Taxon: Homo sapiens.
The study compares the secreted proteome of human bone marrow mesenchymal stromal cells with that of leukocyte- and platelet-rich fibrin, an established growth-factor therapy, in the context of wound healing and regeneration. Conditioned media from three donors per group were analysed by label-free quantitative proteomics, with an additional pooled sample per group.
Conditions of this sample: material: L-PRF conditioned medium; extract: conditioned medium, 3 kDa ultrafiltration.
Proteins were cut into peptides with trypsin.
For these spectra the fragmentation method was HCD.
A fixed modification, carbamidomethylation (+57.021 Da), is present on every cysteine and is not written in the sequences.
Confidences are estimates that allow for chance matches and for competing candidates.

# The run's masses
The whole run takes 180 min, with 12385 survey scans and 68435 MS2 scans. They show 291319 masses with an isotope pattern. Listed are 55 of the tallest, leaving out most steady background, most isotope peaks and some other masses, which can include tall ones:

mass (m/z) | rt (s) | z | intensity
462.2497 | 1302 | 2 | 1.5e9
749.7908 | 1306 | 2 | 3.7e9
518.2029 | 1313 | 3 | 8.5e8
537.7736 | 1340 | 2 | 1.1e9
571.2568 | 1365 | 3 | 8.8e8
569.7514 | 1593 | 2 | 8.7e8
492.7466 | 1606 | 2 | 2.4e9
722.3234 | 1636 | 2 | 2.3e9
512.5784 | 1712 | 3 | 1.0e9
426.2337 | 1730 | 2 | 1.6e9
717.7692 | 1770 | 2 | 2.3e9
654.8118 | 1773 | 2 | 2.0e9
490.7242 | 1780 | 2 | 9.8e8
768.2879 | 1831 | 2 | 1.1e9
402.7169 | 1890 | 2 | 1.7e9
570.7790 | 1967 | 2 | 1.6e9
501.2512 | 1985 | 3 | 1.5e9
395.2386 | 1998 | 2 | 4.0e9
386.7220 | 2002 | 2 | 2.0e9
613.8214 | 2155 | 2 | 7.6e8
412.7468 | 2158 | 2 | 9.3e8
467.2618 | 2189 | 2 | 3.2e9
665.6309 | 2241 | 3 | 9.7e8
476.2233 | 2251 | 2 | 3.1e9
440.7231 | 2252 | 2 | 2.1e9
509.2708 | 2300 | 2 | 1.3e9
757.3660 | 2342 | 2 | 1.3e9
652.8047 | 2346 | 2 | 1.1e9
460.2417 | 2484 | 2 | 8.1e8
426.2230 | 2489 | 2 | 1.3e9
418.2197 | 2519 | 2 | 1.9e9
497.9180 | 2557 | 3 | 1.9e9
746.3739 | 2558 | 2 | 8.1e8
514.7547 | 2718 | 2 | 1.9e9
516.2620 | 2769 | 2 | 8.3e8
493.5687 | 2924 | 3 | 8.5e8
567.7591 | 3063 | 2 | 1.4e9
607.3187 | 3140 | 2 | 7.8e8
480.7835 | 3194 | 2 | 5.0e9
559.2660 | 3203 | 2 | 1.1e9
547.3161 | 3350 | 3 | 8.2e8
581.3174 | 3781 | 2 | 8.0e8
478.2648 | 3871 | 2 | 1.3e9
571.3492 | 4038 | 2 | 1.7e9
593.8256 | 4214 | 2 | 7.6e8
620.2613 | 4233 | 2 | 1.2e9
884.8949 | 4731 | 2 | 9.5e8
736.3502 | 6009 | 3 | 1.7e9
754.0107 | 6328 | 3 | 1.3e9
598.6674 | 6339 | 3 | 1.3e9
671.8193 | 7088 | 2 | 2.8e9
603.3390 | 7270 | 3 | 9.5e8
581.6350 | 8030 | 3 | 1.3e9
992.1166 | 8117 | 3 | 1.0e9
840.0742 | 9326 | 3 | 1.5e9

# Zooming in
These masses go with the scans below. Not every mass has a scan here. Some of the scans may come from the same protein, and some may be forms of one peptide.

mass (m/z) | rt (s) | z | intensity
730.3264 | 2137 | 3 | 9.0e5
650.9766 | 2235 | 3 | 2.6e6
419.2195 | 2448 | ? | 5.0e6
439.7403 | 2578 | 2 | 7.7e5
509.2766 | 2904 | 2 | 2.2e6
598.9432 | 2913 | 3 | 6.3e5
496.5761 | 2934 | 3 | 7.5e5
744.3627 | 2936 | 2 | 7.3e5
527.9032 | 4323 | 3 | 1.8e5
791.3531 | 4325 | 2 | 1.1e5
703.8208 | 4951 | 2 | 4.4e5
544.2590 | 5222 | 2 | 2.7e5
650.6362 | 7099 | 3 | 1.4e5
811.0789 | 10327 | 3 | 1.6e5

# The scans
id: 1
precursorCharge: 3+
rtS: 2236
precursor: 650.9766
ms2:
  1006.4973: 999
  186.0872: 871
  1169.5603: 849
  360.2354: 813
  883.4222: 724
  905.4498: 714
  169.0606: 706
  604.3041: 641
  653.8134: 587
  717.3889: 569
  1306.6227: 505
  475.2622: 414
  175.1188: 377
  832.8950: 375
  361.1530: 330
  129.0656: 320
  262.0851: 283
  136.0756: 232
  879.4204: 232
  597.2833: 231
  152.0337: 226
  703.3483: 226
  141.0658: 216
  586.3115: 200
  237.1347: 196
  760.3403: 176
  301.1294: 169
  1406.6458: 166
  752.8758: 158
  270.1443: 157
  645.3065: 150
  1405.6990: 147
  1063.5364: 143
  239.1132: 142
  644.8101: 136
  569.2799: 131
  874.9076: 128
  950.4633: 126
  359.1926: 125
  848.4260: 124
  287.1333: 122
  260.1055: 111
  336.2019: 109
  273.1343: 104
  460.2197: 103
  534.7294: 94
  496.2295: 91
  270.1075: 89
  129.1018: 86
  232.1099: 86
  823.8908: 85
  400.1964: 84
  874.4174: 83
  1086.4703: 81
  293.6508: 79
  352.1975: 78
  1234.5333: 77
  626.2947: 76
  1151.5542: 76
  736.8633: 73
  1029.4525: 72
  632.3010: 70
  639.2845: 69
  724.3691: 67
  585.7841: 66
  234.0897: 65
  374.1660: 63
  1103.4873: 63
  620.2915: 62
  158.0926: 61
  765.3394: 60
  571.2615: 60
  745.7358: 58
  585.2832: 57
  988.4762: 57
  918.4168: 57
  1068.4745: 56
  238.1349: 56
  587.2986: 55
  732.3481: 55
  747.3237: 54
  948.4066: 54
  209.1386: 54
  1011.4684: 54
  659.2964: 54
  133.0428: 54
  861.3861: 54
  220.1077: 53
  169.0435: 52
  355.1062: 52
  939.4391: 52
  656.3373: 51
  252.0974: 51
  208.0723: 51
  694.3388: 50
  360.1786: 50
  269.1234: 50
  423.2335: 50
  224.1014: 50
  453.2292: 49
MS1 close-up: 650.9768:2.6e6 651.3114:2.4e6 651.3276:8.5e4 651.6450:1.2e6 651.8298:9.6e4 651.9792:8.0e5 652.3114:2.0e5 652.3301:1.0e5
Peptide call: GQTCVVHYTGMLEDGK(fo)K [uncertain, 60%] / GQTCVVHYTGMLEDGKK(fo) [outside chance, 20%] / something unlisted [outside chance, 20%]
Too few site-determining ions to place the modification firmly.
Protein: Peptidyl-prolyl cis-trans isomerase FKBP1A (FKBP1A, P62942), if the peptide is right
Fragment assignments (first sequence): 1006.50 = y9, 186.09 = b2, 1169.56 = y10, 883.42 = y15++, 905.45 = y8, 169.06 = b2-NH3, 604.30 = y5, 653.81 = y11++, 717.39 = y6, 1306.62 = y11, 475.26 = y4, 832.90 = y14++, 262.09 = internal-TC, 136.08 = imm. Y, 703.35 = y12++, 237.13 = internal-VH, 301.13 = internal-HY, 752.88 = y13++, 645.31 = b6, 1405.70 = y12, 644.81 = y11-H2O++, 874.91 = y15-NH3++, 359.19 = y6++, 848.43 = y7, 287.13 = b3, 273.13 = internal-HY-CO, 270.11 = b3-NH3, 129.10 = y1-H2O, 823.89 = y14-H2O++, 874.42 = y15-H2O++, 1086.47 = b10-NH3, 293.65 = y5-H2O++, 1234.53 = b11, 1151.55 = y10-H2O, 1029.45 = b9-NH3, 585.78 = y10++ M+1, 1103.49 = b10, 158.09 = a2, 765.34 = b7-NH3, 585.28 = y10++, 988.48 = y9-H2O, 238.13 = y4++, 133.04 = imm. C(cam), 694.34 = y12-H2O++, 269.12 = b3-H2O, 453.23 = y8++

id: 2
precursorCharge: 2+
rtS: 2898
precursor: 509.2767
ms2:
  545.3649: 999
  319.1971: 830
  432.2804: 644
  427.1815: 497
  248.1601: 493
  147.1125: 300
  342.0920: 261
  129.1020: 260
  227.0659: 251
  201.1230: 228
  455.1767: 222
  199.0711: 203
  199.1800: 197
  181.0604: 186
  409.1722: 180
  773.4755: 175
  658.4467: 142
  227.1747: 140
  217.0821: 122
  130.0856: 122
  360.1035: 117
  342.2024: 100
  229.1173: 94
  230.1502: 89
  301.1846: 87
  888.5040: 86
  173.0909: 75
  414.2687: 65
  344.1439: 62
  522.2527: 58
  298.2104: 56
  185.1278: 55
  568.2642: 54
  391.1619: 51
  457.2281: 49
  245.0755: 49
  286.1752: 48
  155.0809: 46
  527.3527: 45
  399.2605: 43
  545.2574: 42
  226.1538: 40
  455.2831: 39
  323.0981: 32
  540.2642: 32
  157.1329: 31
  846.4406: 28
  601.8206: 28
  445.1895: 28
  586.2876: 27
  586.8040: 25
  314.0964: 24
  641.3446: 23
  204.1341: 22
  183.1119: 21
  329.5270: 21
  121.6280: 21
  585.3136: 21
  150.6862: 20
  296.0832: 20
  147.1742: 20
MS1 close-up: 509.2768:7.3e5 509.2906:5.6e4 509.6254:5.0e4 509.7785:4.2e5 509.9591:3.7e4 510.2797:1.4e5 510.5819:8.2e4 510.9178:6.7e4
Peptide call: EDDIIIATK [secure, 99%]
Protein: Cholinesterase (BCHE, P06276)
Fragment assignments: 545.36 = y5, 319.20 = y3, 432.28 = y4, 248.16 = y2, 147.11 = y1, 342.09 = b3-H2O, 129.10 = y1-H2O, 227.07 = b2-H2O, 201.12 = internal-DI-CO, 455.18 = b4-H2O, 199.18 = internal-II-CO, 773.48 = y7, 658.45 = y6, 227.17 = internal-II, 217.08 = a2, 130.09 = y1-NH3, 360.10 = b3, 342.20 = internal-DII, 229.12 = internal-DI, 230.15 = y2-H2O, 301.18 = y3-H2O, 888.50 = y8, 173.09 = internal-AT, 414.27 = y4-H2O, 344.14 = internal-DDI, 298.21 = internal-IIA, 185.13 = internal-IA, 568.26 = b5-H2O, 457.23 = internal-DDII, 245.08 = b2, 286.18 = internal-IAT, 155.08 = internal-AT-H2O, 527.35 = y5-H2O, 399.26 = internal-IIAT, 455.28 = internal-DIII, 157.13 = internal-IA-CO

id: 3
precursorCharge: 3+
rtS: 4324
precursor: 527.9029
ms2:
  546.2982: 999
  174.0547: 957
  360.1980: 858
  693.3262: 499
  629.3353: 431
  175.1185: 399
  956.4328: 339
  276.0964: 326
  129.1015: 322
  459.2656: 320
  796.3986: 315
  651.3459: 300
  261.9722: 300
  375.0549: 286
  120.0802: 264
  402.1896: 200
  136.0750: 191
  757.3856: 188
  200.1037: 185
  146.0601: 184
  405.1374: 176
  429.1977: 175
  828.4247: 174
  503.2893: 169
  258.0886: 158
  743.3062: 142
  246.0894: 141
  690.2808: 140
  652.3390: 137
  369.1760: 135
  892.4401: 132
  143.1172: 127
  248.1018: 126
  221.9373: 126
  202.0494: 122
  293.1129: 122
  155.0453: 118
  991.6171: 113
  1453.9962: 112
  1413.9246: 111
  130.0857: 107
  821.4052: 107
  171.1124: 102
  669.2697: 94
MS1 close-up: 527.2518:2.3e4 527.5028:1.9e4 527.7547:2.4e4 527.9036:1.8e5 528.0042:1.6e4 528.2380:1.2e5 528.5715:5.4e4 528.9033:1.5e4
Peptide call: GW(diox)EEGVAQM(ox)SVGQR [probable, 90%]
Protein: Peptidyl-prolyl cis-trans isomerase FKBP1A (FKBP1A, P62942)
Fragment assignments: 546.30 = y5, 360.20 = y3, 693.33 = y6, 629.34 = y6-CH4SO, 175.12 = y1, 276.10 = b2, 459.27 = y4, 402.19 = y7-H2O++, 200.10 = internal-AQ, 405.14 = b3, 828.42 = y8-CH4SO, 258.09 = b2-H2O, 743.31 = b7-H2O, 690.28 = b6, 892.44 = y8, 143.12 = internal-VA-CO, 248.10 = a2, 821.41 = y7, 171.11 = internal-VA

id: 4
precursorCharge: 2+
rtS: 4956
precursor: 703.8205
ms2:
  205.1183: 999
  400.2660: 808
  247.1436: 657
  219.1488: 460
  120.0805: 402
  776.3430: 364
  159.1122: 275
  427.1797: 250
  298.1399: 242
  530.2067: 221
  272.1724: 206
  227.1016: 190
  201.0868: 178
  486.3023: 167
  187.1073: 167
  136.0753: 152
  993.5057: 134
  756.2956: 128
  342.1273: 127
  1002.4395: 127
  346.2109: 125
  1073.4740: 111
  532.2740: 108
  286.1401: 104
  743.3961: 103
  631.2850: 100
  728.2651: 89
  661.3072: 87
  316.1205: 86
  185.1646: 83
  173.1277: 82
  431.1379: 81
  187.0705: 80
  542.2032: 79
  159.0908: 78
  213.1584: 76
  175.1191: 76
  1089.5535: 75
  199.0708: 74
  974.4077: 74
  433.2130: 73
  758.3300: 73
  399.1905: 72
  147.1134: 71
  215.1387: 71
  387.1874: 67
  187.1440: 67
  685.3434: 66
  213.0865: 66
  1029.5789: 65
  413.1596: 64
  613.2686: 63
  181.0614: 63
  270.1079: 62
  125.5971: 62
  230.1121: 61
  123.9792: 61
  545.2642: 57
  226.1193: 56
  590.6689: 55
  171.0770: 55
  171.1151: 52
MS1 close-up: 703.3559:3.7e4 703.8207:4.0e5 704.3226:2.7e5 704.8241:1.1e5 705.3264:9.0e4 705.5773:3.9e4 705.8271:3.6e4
Peptide call: VFVGEEDPEAESV [secure, 99%]
Protein: Fermitin family homolog 3 (FERMT3, Q86UX7)
Fragment assignments: 205.12 = y2, 247.14 = b2, 219.15 = a2, 120.08 = imm. F, 776.34 = b7, 427.18 = internal-PEAE, 298.14 = internal-PEA, 227.10 = internal-PE, 201.09 = internal-EA, 187.11 = y2-H2O, 342.13 = internal-EDP, 1002.44 = b9, 346.21 = b3, 1073.47 = b10, 532.27 = b5, 286.14 = internal-VGE, 631.29 = y6, 661.31 = b6, 431.14 = internal-GEED, 187.07 = internal-GE, 758.33 = b7-H2O, 387.19 = y4-H2O, 213.09 = internal-DP

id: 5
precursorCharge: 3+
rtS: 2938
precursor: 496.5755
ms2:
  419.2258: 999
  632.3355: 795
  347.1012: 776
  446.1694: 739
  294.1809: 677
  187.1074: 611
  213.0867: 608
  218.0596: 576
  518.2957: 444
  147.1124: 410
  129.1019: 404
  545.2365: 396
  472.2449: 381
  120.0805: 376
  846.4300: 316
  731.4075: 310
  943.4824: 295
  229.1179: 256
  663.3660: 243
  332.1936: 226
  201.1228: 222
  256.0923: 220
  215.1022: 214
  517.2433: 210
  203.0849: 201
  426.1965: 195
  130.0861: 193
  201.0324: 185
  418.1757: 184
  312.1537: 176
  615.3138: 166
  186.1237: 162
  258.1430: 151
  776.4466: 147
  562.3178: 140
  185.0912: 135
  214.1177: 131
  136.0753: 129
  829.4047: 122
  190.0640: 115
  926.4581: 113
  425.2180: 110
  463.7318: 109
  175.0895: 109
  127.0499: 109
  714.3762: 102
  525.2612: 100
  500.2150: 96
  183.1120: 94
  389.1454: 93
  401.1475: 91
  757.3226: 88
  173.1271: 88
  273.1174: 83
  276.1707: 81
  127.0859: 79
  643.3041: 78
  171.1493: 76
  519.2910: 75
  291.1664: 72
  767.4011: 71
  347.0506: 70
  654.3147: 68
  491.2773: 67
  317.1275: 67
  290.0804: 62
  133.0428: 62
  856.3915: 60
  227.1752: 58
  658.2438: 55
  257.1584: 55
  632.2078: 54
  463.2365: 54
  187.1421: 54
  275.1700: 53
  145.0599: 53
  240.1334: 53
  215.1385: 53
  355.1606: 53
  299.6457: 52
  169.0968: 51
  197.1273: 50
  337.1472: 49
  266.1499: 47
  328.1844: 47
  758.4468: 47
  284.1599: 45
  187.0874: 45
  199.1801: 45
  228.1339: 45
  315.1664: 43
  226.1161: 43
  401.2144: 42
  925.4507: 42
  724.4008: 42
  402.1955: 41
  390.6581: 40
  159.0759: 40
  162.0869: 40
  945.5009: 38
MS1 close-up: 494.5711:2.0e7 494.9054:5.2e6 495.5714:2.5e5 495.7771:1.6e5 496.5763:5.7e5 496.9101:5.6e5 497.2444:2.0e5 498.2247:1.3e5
Peptide call: GCEVVPDVNVSGQK [secure, 99%]
Protein: Fermitin family homolog 3 (FERMT3, Q86UX7)
Fragment assignments: 419.23 = y4, 632.34 = y6, 347.10 = b3, 446.17 = b4, 187.11 = internal-VS, 213.09 = internal-PD, 218.06 = b2, 518.30 = y5, 147.11 = y1, 129.10 = y1-H2O, 545.24 = b5, 472.24 = y9++, 846.43 = y8, 731.41 = y7, 943.48 = y9, 229.12 = internal-EV, 332.19 = y3, 201.12 = internal-EV-CO, 215.10 = internal-DV, 517.24 = a5, 426.20 = internal-PDVN, 130.09 = y1-NH3, 418.18 = a4, 312.15 = internal-VPD, 615.31 = y6-NH3, 186.12 = internal-VN-CO, 258.14 = y2-NH3, 562.32 = y11-H2O++, 185.09 = internal-PD-CO, 214.12 = internal-VN, 829.40 = y8-NH3, 190.06 = a2, 926.46 = y9-NH3, 463.73 = y9-NH3++, 127.05 = internal-SG-H2O, 714.38 = y7-NH3, 389.15 = internal-CEV, 757.32 = b7, 273.12 = internal-SGQ, 290.08 = internal-CE, 133.04 = imm. C(cam), 856.39 = b8, 257.16 = y2-H2O, 463.24 = y9-H2O++, 275.17 = y2, 145.06 = internal-SG, 169.10 = internal-VS-H2O, 197.13 = internal-VP, 328.18 = internal-EVV, 315.17 = y3-NH3, 401.21 = y4-H2O, 402.20 = y4-NH3

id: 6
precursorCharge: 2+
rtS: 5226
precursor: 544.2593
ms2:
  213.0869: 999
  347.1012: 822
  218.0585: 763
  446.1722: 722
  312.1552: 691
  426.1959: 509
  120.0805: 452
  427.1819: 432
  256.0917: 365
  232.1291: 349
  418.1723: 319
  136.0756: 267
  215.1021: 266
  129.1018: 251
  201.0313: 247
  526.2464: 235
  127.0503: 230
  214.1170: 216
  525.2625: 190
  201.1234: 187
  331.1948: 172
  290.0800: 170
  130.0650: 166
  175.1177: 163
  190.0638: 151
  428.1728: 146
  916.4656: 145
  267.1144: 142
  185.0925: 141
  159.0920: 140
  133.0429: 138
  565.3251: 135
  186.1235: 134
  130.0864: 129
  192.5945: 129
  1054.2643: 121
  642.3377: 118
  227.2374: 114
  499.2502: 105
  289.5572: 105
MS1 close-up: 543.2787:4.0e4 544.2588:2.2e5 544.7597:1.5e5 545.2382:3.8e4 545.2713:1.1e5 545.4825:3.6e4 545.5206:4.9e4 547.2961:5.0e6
Against scan 5, this peptide measures about 400.20 Da lighter. The peaks in common include scan 5's b2, b3 and b4. Moved by the same mass: that scan's y6 to 232.13 (y2 here).
Peptide call: GCEVVPDVNV [secure, 99%]
Protein: Fermitin family homolog 3 (FERMT3, Q86UX7) (or a close relative)
Fragment assignments: 347.10 = b3, 218.06 = b2, 446.17 = b4, 312.16 = internal-VPD, 426.20 = internal-PDVN, 232.13 = y2, 418.17 = a4, 215.10 = y2-NH3, 526.25 = y5-NH3, 214.12 = y2-H2O, 525.26 = y5-H2O, 331.19 = y3, 190.06 = a2, 133.04 = imm. C(cam), 642.34 = y6

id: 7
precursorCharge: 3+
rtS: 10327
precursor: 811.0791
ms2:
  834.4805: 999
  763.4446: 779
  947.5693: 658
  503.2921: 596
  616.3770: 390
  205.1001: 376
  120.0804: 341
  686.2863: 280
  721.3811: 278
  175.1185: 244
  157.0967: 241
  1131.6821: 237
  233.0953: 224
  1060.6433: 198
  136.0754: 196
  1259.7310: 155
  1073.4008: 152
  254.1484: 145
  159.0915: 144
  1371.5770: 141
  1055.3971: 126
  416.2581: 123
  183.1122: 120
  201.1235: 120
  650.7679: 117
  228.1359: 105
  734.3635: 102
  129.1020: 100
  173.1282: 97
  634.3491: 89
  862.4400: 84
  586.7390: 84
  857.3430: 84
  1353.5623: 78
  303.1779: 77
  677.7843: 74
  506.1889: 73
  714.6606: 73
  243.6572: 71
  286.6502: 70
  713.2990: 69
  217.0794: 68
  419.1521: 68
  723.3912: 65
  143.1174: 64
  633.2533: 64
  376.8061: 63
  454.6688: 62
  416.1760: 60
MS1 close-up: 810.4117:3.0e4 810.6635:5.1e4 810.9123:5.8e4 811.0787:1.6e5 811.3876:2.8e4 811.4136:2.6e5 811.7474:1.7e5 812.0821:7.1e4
Peptide call: TMADSSYTSEVQAILAFLSLQR [secure, 99%]
Protein: Fermitin family homolog 3 (FERMT3, Q86UX7)
Fragment assignments: 834.48 = y7, 763.44 = y6, 947.57 = y8, 503.29 = y4, 616.38 = y5, 205.10 = a2, 120.08 = imm. F, 175.12 = y1, 1131.68 = y10, 233.10 = b2, 1060.64 = y9, 136.08 = imm. Y, 1259.73 = y11, 1073.40 = b10, 1371.58 = b13, 1055.40 = b10-H2O, 416.26 = y3, 183.11 = internal-LS-H2O, 201.12 = internal-LS, 228.14 = internal-VQ, 173.13 = internal-LS-CO, 857.34 = b8, 1353.56 = b13-H2O, 303.18 = y2, 506.19 = b5, 217.08 = internal-SE, 419.15 = b4

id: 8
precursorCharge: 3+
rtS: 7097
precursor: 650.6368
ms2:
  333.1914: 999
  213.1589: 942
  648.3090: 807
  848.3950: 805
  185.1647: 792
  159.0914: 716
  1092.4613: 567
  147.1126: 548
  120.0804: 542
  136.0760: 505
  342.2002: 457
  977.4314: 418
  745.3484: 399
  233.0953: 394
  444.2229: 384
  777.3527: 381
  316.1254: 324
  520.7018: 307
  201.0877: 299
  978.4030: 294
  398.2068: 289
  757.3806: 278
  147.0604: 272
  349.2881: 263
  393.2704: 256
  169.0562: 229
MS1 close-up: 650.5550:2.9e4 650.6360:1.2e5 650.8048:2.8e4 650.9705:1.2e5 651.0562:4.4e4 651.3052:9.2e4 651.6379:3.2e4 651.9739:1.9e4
Peptide call: VLEMTGNIDEAEWEWK [secure, 99%]
Protein: Cholinesterase (BCHE, P06276)
Fragment assignments: 333.19 = y2, 213.16 = b2, 648.31 = y4, 848.40 = y6, 185.16 = a2, 159.09 = imm. W, 1092.46 = y8, 147.11 = y1, 342.20 = b3, 977.43 = y7, 745.35 = b7, 233.10 = internal-MT, 444.22 = y3-H2O, 777.35 = y5, 316.13 = internal-EW, 201.09 = internal-EA

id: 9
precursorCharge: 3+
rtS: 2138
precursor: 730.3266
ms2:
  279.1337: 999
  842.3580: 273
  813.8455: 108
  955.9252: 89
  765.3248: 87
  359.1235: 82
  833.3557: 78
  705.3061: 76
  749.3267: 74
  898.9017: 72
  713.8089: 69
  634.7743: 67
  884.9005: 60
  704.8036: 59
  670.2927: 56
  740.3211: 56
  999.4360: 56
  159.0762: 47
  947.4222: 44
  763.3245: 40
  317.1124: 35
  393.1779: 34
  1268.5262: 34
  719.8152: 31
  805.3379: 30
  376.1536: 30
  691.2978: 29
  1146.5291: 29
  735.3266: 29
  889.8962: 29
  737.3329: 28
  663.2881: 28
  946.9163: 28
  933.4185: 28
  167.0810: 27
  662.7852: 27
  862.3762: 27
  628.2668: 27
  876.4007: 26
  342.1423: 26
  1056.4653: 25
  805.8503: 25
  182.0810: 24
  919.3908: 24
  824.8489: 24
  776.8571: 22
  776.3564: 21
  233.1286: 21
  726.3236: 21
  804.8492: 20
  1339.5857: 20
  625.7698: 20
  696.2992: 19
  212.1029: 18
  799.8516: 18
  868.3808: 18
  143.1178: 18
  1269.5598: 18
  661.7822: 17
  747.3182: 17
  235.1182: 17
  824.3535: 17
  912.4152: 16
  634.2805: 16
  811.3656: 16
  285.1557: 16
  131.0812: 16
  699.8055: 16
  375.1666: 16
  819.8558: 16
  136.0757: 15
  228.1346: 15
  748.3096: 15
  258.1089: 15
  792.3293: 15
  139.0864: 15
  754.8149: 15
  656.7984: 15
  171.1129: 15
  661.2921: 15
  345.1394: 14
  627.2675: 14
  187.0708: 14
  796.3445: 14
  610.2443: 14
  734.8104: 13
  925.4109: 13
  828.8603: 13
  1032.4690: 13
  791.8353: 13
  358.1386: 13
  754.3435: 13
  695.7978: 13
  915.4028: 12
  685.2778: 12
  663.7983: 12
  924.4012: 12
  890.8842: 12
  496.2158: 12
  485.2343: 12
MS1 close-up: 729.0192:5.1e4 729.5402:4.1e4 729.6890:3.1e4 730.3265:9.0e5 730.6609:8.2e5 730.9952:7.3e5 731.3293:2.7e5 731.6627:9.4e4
Peptide call: TGSGGPGNHPHGPDASAEGLNPY [secure, 99%]
Protein: Fermitin family homolog 3 (FERMT3, Q86UX7)
Fragment assignments: 279.13 = y2, 842.36 = b19++, 813.85 = b18++, 955.93 = b21++, 765.32 = b9, 833.36 = y8-NH3, 705.31 = b16-H2O++ M+1, 749.33 = b17++, 898.90 = b20++, 713.81 = b16++, 634.77 = b14++, 704.80 = b16-H2O++, 670.29 = b15++, 740.32 = b17-H2O++, 999.44 = b11, 159.08 = b2, 947.42 = b21-H2O++ M+1, 393.18 = y3, 1268.53 = b14, 805.34 = b18-NH3++, 376.15 = y3-NH3, 889.90 = b20-H2O++, 737.33 = a9, 946.92 = b21-H2O++, 862.38 = b10, 628.27 = b8, 342.14 = b5-H2O, 1056.47 = b12, 182.08 = y1, 804.85 = b18-H2O++, 1339.59 = b15, 625.77 = b14-H2O++, 212.10 = internal-NP, 143.12 = internal-GL-CO, 661.78 = b15-NH3++, 747.32 = b9-H2O, 235.12 = internal-HP, 285.16 = internal-GLN, 131.08 = a2, 375.17 = y3-H2O, 136.08 = imm. Y, 228.13 = internal-LN, 748.31 = b9-NH3, 258.11 = internal-AEG, 171.11 = internal-GL, 661.29 = b15-H2O++, 345.14 = internal-DASA, 187.07 = internal-DA, 915.40 = y18++, 496.22 = b7-H2O

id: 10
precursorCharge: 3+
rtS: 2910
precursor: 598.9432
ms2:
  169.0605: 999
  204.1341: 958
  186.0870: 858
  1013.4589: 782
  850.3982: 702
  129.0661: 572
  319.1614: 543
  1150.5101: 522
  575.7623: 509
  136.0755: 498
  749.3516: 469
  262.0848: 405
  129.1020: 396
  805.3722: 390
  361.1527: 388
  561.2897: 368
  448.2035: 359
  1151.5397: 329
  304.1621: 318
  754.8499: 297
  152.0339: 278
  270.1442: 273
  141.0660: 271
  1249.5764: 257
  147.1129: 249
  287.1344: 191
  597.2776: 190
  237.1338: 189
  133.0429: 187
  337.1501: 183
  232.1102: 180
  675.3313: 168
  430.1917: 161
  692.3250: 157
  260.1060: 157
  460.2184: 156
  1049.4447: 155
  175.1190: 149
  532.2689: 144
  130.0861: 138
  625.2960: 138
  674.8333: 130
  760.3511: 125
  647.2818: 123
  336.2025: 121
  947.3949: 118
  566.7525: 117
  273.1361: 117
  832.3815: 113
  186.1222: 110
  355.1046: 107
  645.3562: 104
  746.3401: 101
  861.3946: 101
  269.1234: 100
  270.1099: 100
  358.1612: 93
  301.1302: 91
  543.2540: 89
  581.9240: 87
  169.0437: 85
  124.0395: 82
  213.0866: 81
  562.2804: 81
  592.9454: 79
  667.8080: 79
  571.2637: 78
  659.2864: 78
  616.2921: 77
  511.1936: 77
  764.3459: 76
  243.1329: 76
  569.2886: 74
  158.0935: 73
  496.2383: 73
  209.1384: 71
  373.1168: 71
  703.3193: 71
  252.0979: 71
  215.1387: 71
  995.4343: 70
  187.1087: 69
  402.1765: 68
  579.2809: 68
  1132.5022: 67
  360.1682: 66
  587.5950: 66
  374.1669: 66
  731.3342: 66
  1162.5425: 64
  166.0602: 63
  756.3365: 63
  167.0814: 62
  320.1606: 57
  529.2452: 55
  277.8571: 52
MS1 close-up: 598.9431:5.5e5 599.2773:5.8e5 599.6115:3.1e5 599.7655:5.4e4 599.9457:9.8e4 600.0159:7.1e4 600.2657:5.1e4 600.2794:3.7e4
Peptide call: GQTCVVHYTGMLEDGK [secure, 99%]
Protein: Peptidyl-prolyl cis-trans isomerase FKBP1A (FKBP1A, P62942)
Fragment assignments: 169.06 = b2-NH3, 204.13 = y2, 186.09 = b2, 1013.46 = y9, 850.40 = y8, 319.16 = y3, 1150.51 = y10, 575.76 = y10++, 136.08 = imm. Y, 749.35 = y7, 262.08 = internal-TC, 129.10 = y1-H2O, 805.37 = y14++, 361.15 = internal-TCV, 561.29 = y5, 448.20 = y4, 754.85 = y13++, 1249.58 = y11, 147.11 = y1, 287.13 = b3, 237.13 = internal-VH, 133.04 = imm. C(cam), 232.11 = internal-CV-CO, 675.33 = y12++ M+1, 430.19 = y4-H2O, 692.33 = y6, 260.11 = internal-CV, 460.22 = internal-TCVV, 130.09 = y1-NH3, 625.30 = y11++, 674.83 = y12++, 336.20 = internal-VVH, 566.75 = y10-H2O++, 273.14 = internal-HY-CO, 832.38 = y8-H2O, 186.12 = y2-H2O, 746.34 = y13-NH3++, 269.12 = b3-H2O, 270.11 = b3-NH3, 358.16 = internal-LED, 301.13 = internal-HY, 592.95 = prec-H2O+++, 616.29 = y11-H2O++, 764.35 = b7-H2O, 243.13 = internal-LE, 158.09 = a2, 209.14 = internal-VH-CO, 215.14 = internal-LE-CO, 187.11 = y2-NH3, 402.18 = internal-HYT, 1132.50 = y10-H2O, 731.33 = y7-H2O

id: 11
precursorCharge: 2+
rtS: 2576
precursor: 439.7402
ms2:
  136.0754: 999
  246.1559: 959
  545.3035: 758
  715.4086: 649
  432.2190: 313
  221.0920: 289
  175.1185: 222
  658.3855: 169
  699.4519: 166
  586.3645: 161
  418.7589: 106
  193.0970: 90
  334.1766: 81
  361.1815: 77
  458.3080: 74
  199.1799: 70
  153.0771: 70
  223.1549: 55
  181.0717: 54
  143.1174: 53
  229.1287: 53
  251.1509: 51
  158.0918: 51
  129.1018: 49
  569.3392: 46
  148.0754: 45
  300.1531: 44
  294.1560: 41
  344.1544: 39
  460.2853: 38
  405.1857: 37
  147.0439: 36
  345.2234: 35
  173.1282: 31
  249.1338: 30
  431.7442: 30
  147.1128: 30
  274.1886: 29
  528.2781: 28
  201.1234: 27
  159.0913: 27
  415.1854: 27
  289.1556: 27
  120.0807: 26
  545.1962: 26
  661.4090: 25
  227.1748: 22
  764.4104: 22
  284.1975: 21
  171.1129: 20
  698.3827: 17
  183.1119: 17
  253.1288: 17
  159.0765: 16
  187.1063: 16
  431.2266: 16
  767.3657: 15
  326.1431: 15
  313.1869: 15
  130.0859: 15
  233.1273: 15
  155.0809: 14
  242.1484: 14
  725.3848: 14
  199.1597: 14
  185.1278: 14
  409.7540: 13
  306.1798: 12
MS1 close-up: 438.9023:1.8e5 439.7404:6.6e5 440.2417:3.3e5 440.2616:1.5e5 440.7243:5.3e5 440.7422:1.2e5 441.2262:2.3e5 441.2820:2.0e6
Peptide call: YGILADAR [secure, 99%]
Protein: Fermitin family homolog 3 (FERMT3, Q86UX7)
Fragment assignments: 136.08 = imm. Y, 246.16 = y2, 545.30 = y5, 715.41 = y7, 432.22 = y4, 221.09 = b2, 175.12 = y1, 658.39 = y6, 193.10 = a2, 334.18 = b3, 361.18 = y3, 199.18 = internal-IL-CO, 143.12 = internal-GI-CO, 229.13 = y2-NH3, 158.09 = y1-NH3, 300.15 = internal-LAD, 344.15 = y3-NH3, 528.28 = y5-NH3, 227.17 = internal-IL, 284.20 = internal-GIL, 171.11 = internal-GI, 698.38 = y7-NH3, 431.23 = prec-NH3++, 185.13 = internal-LA, 306.18 = a3

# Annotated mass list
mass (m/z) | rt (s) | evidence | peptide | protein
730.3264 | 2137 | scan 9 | TGSGGPGNHPHGPDASAEGLNPY | FERMT3
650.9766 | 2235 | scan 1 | GQTCVVHYTGMLEDGK(fo)K (uncertain) | FKBP1A, if the peptide is right
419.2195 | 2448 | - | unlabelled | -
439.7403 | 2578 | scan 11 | YGILADAR | FERMT3
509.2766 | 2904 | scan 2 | EDDIIIATK | BCHE
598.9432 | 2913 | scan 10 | GQTCVVHYTGMLEDGK | FKBP1A
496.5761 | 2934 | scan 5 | GCEVVPDVNVSGQK | FERMT3
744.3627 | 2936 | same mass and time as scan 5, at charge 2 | GCEVVPDVNVSGQK | FERMT3
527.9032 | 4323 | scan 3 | GW(diox)EEGVAQM(ox)SVGQR | FKBP1A
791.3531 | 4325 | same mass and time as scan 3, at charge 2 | GW(diox)EEGVAQM(ox)SVGQR | FKBP1A
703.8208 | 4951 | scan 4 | VFVGEEDPEAESV | FERMT3
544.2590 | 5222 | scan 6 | GCEVVPDVNV | FERMT3 (or a close relative)
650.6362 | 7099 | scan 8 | VLEMTGNIDEAEWEWK | BCHE
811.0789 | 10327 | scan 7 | TMADSSYTSEVQAILAFLSLQR | FERMT3

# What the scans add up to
- Scans 2 and 8: 2 peptides of Cholinesterase (BCHE, P06276). These scans cover residues 29-37 and 557-572 of its 602 residues.
- Scans 3 and 10: 2 peptides of Peptidyl-prolyl cis-trans isomerase FKBP1A (FKBP1A, P62942). These scans cover residues 20-35 and 59-72 of its 108 residues. Scan 1 may belong here too.
- Scans 4, 5, 6, 7, 9 and 11: 6 peptides of Fermitin family homolog 3 (FERMT3, Q86UX7). These scans cover residues 20-32, 83-90, 406-419 and 460-504 of its 667 residues. 1 of the peptides could also come from a close relative.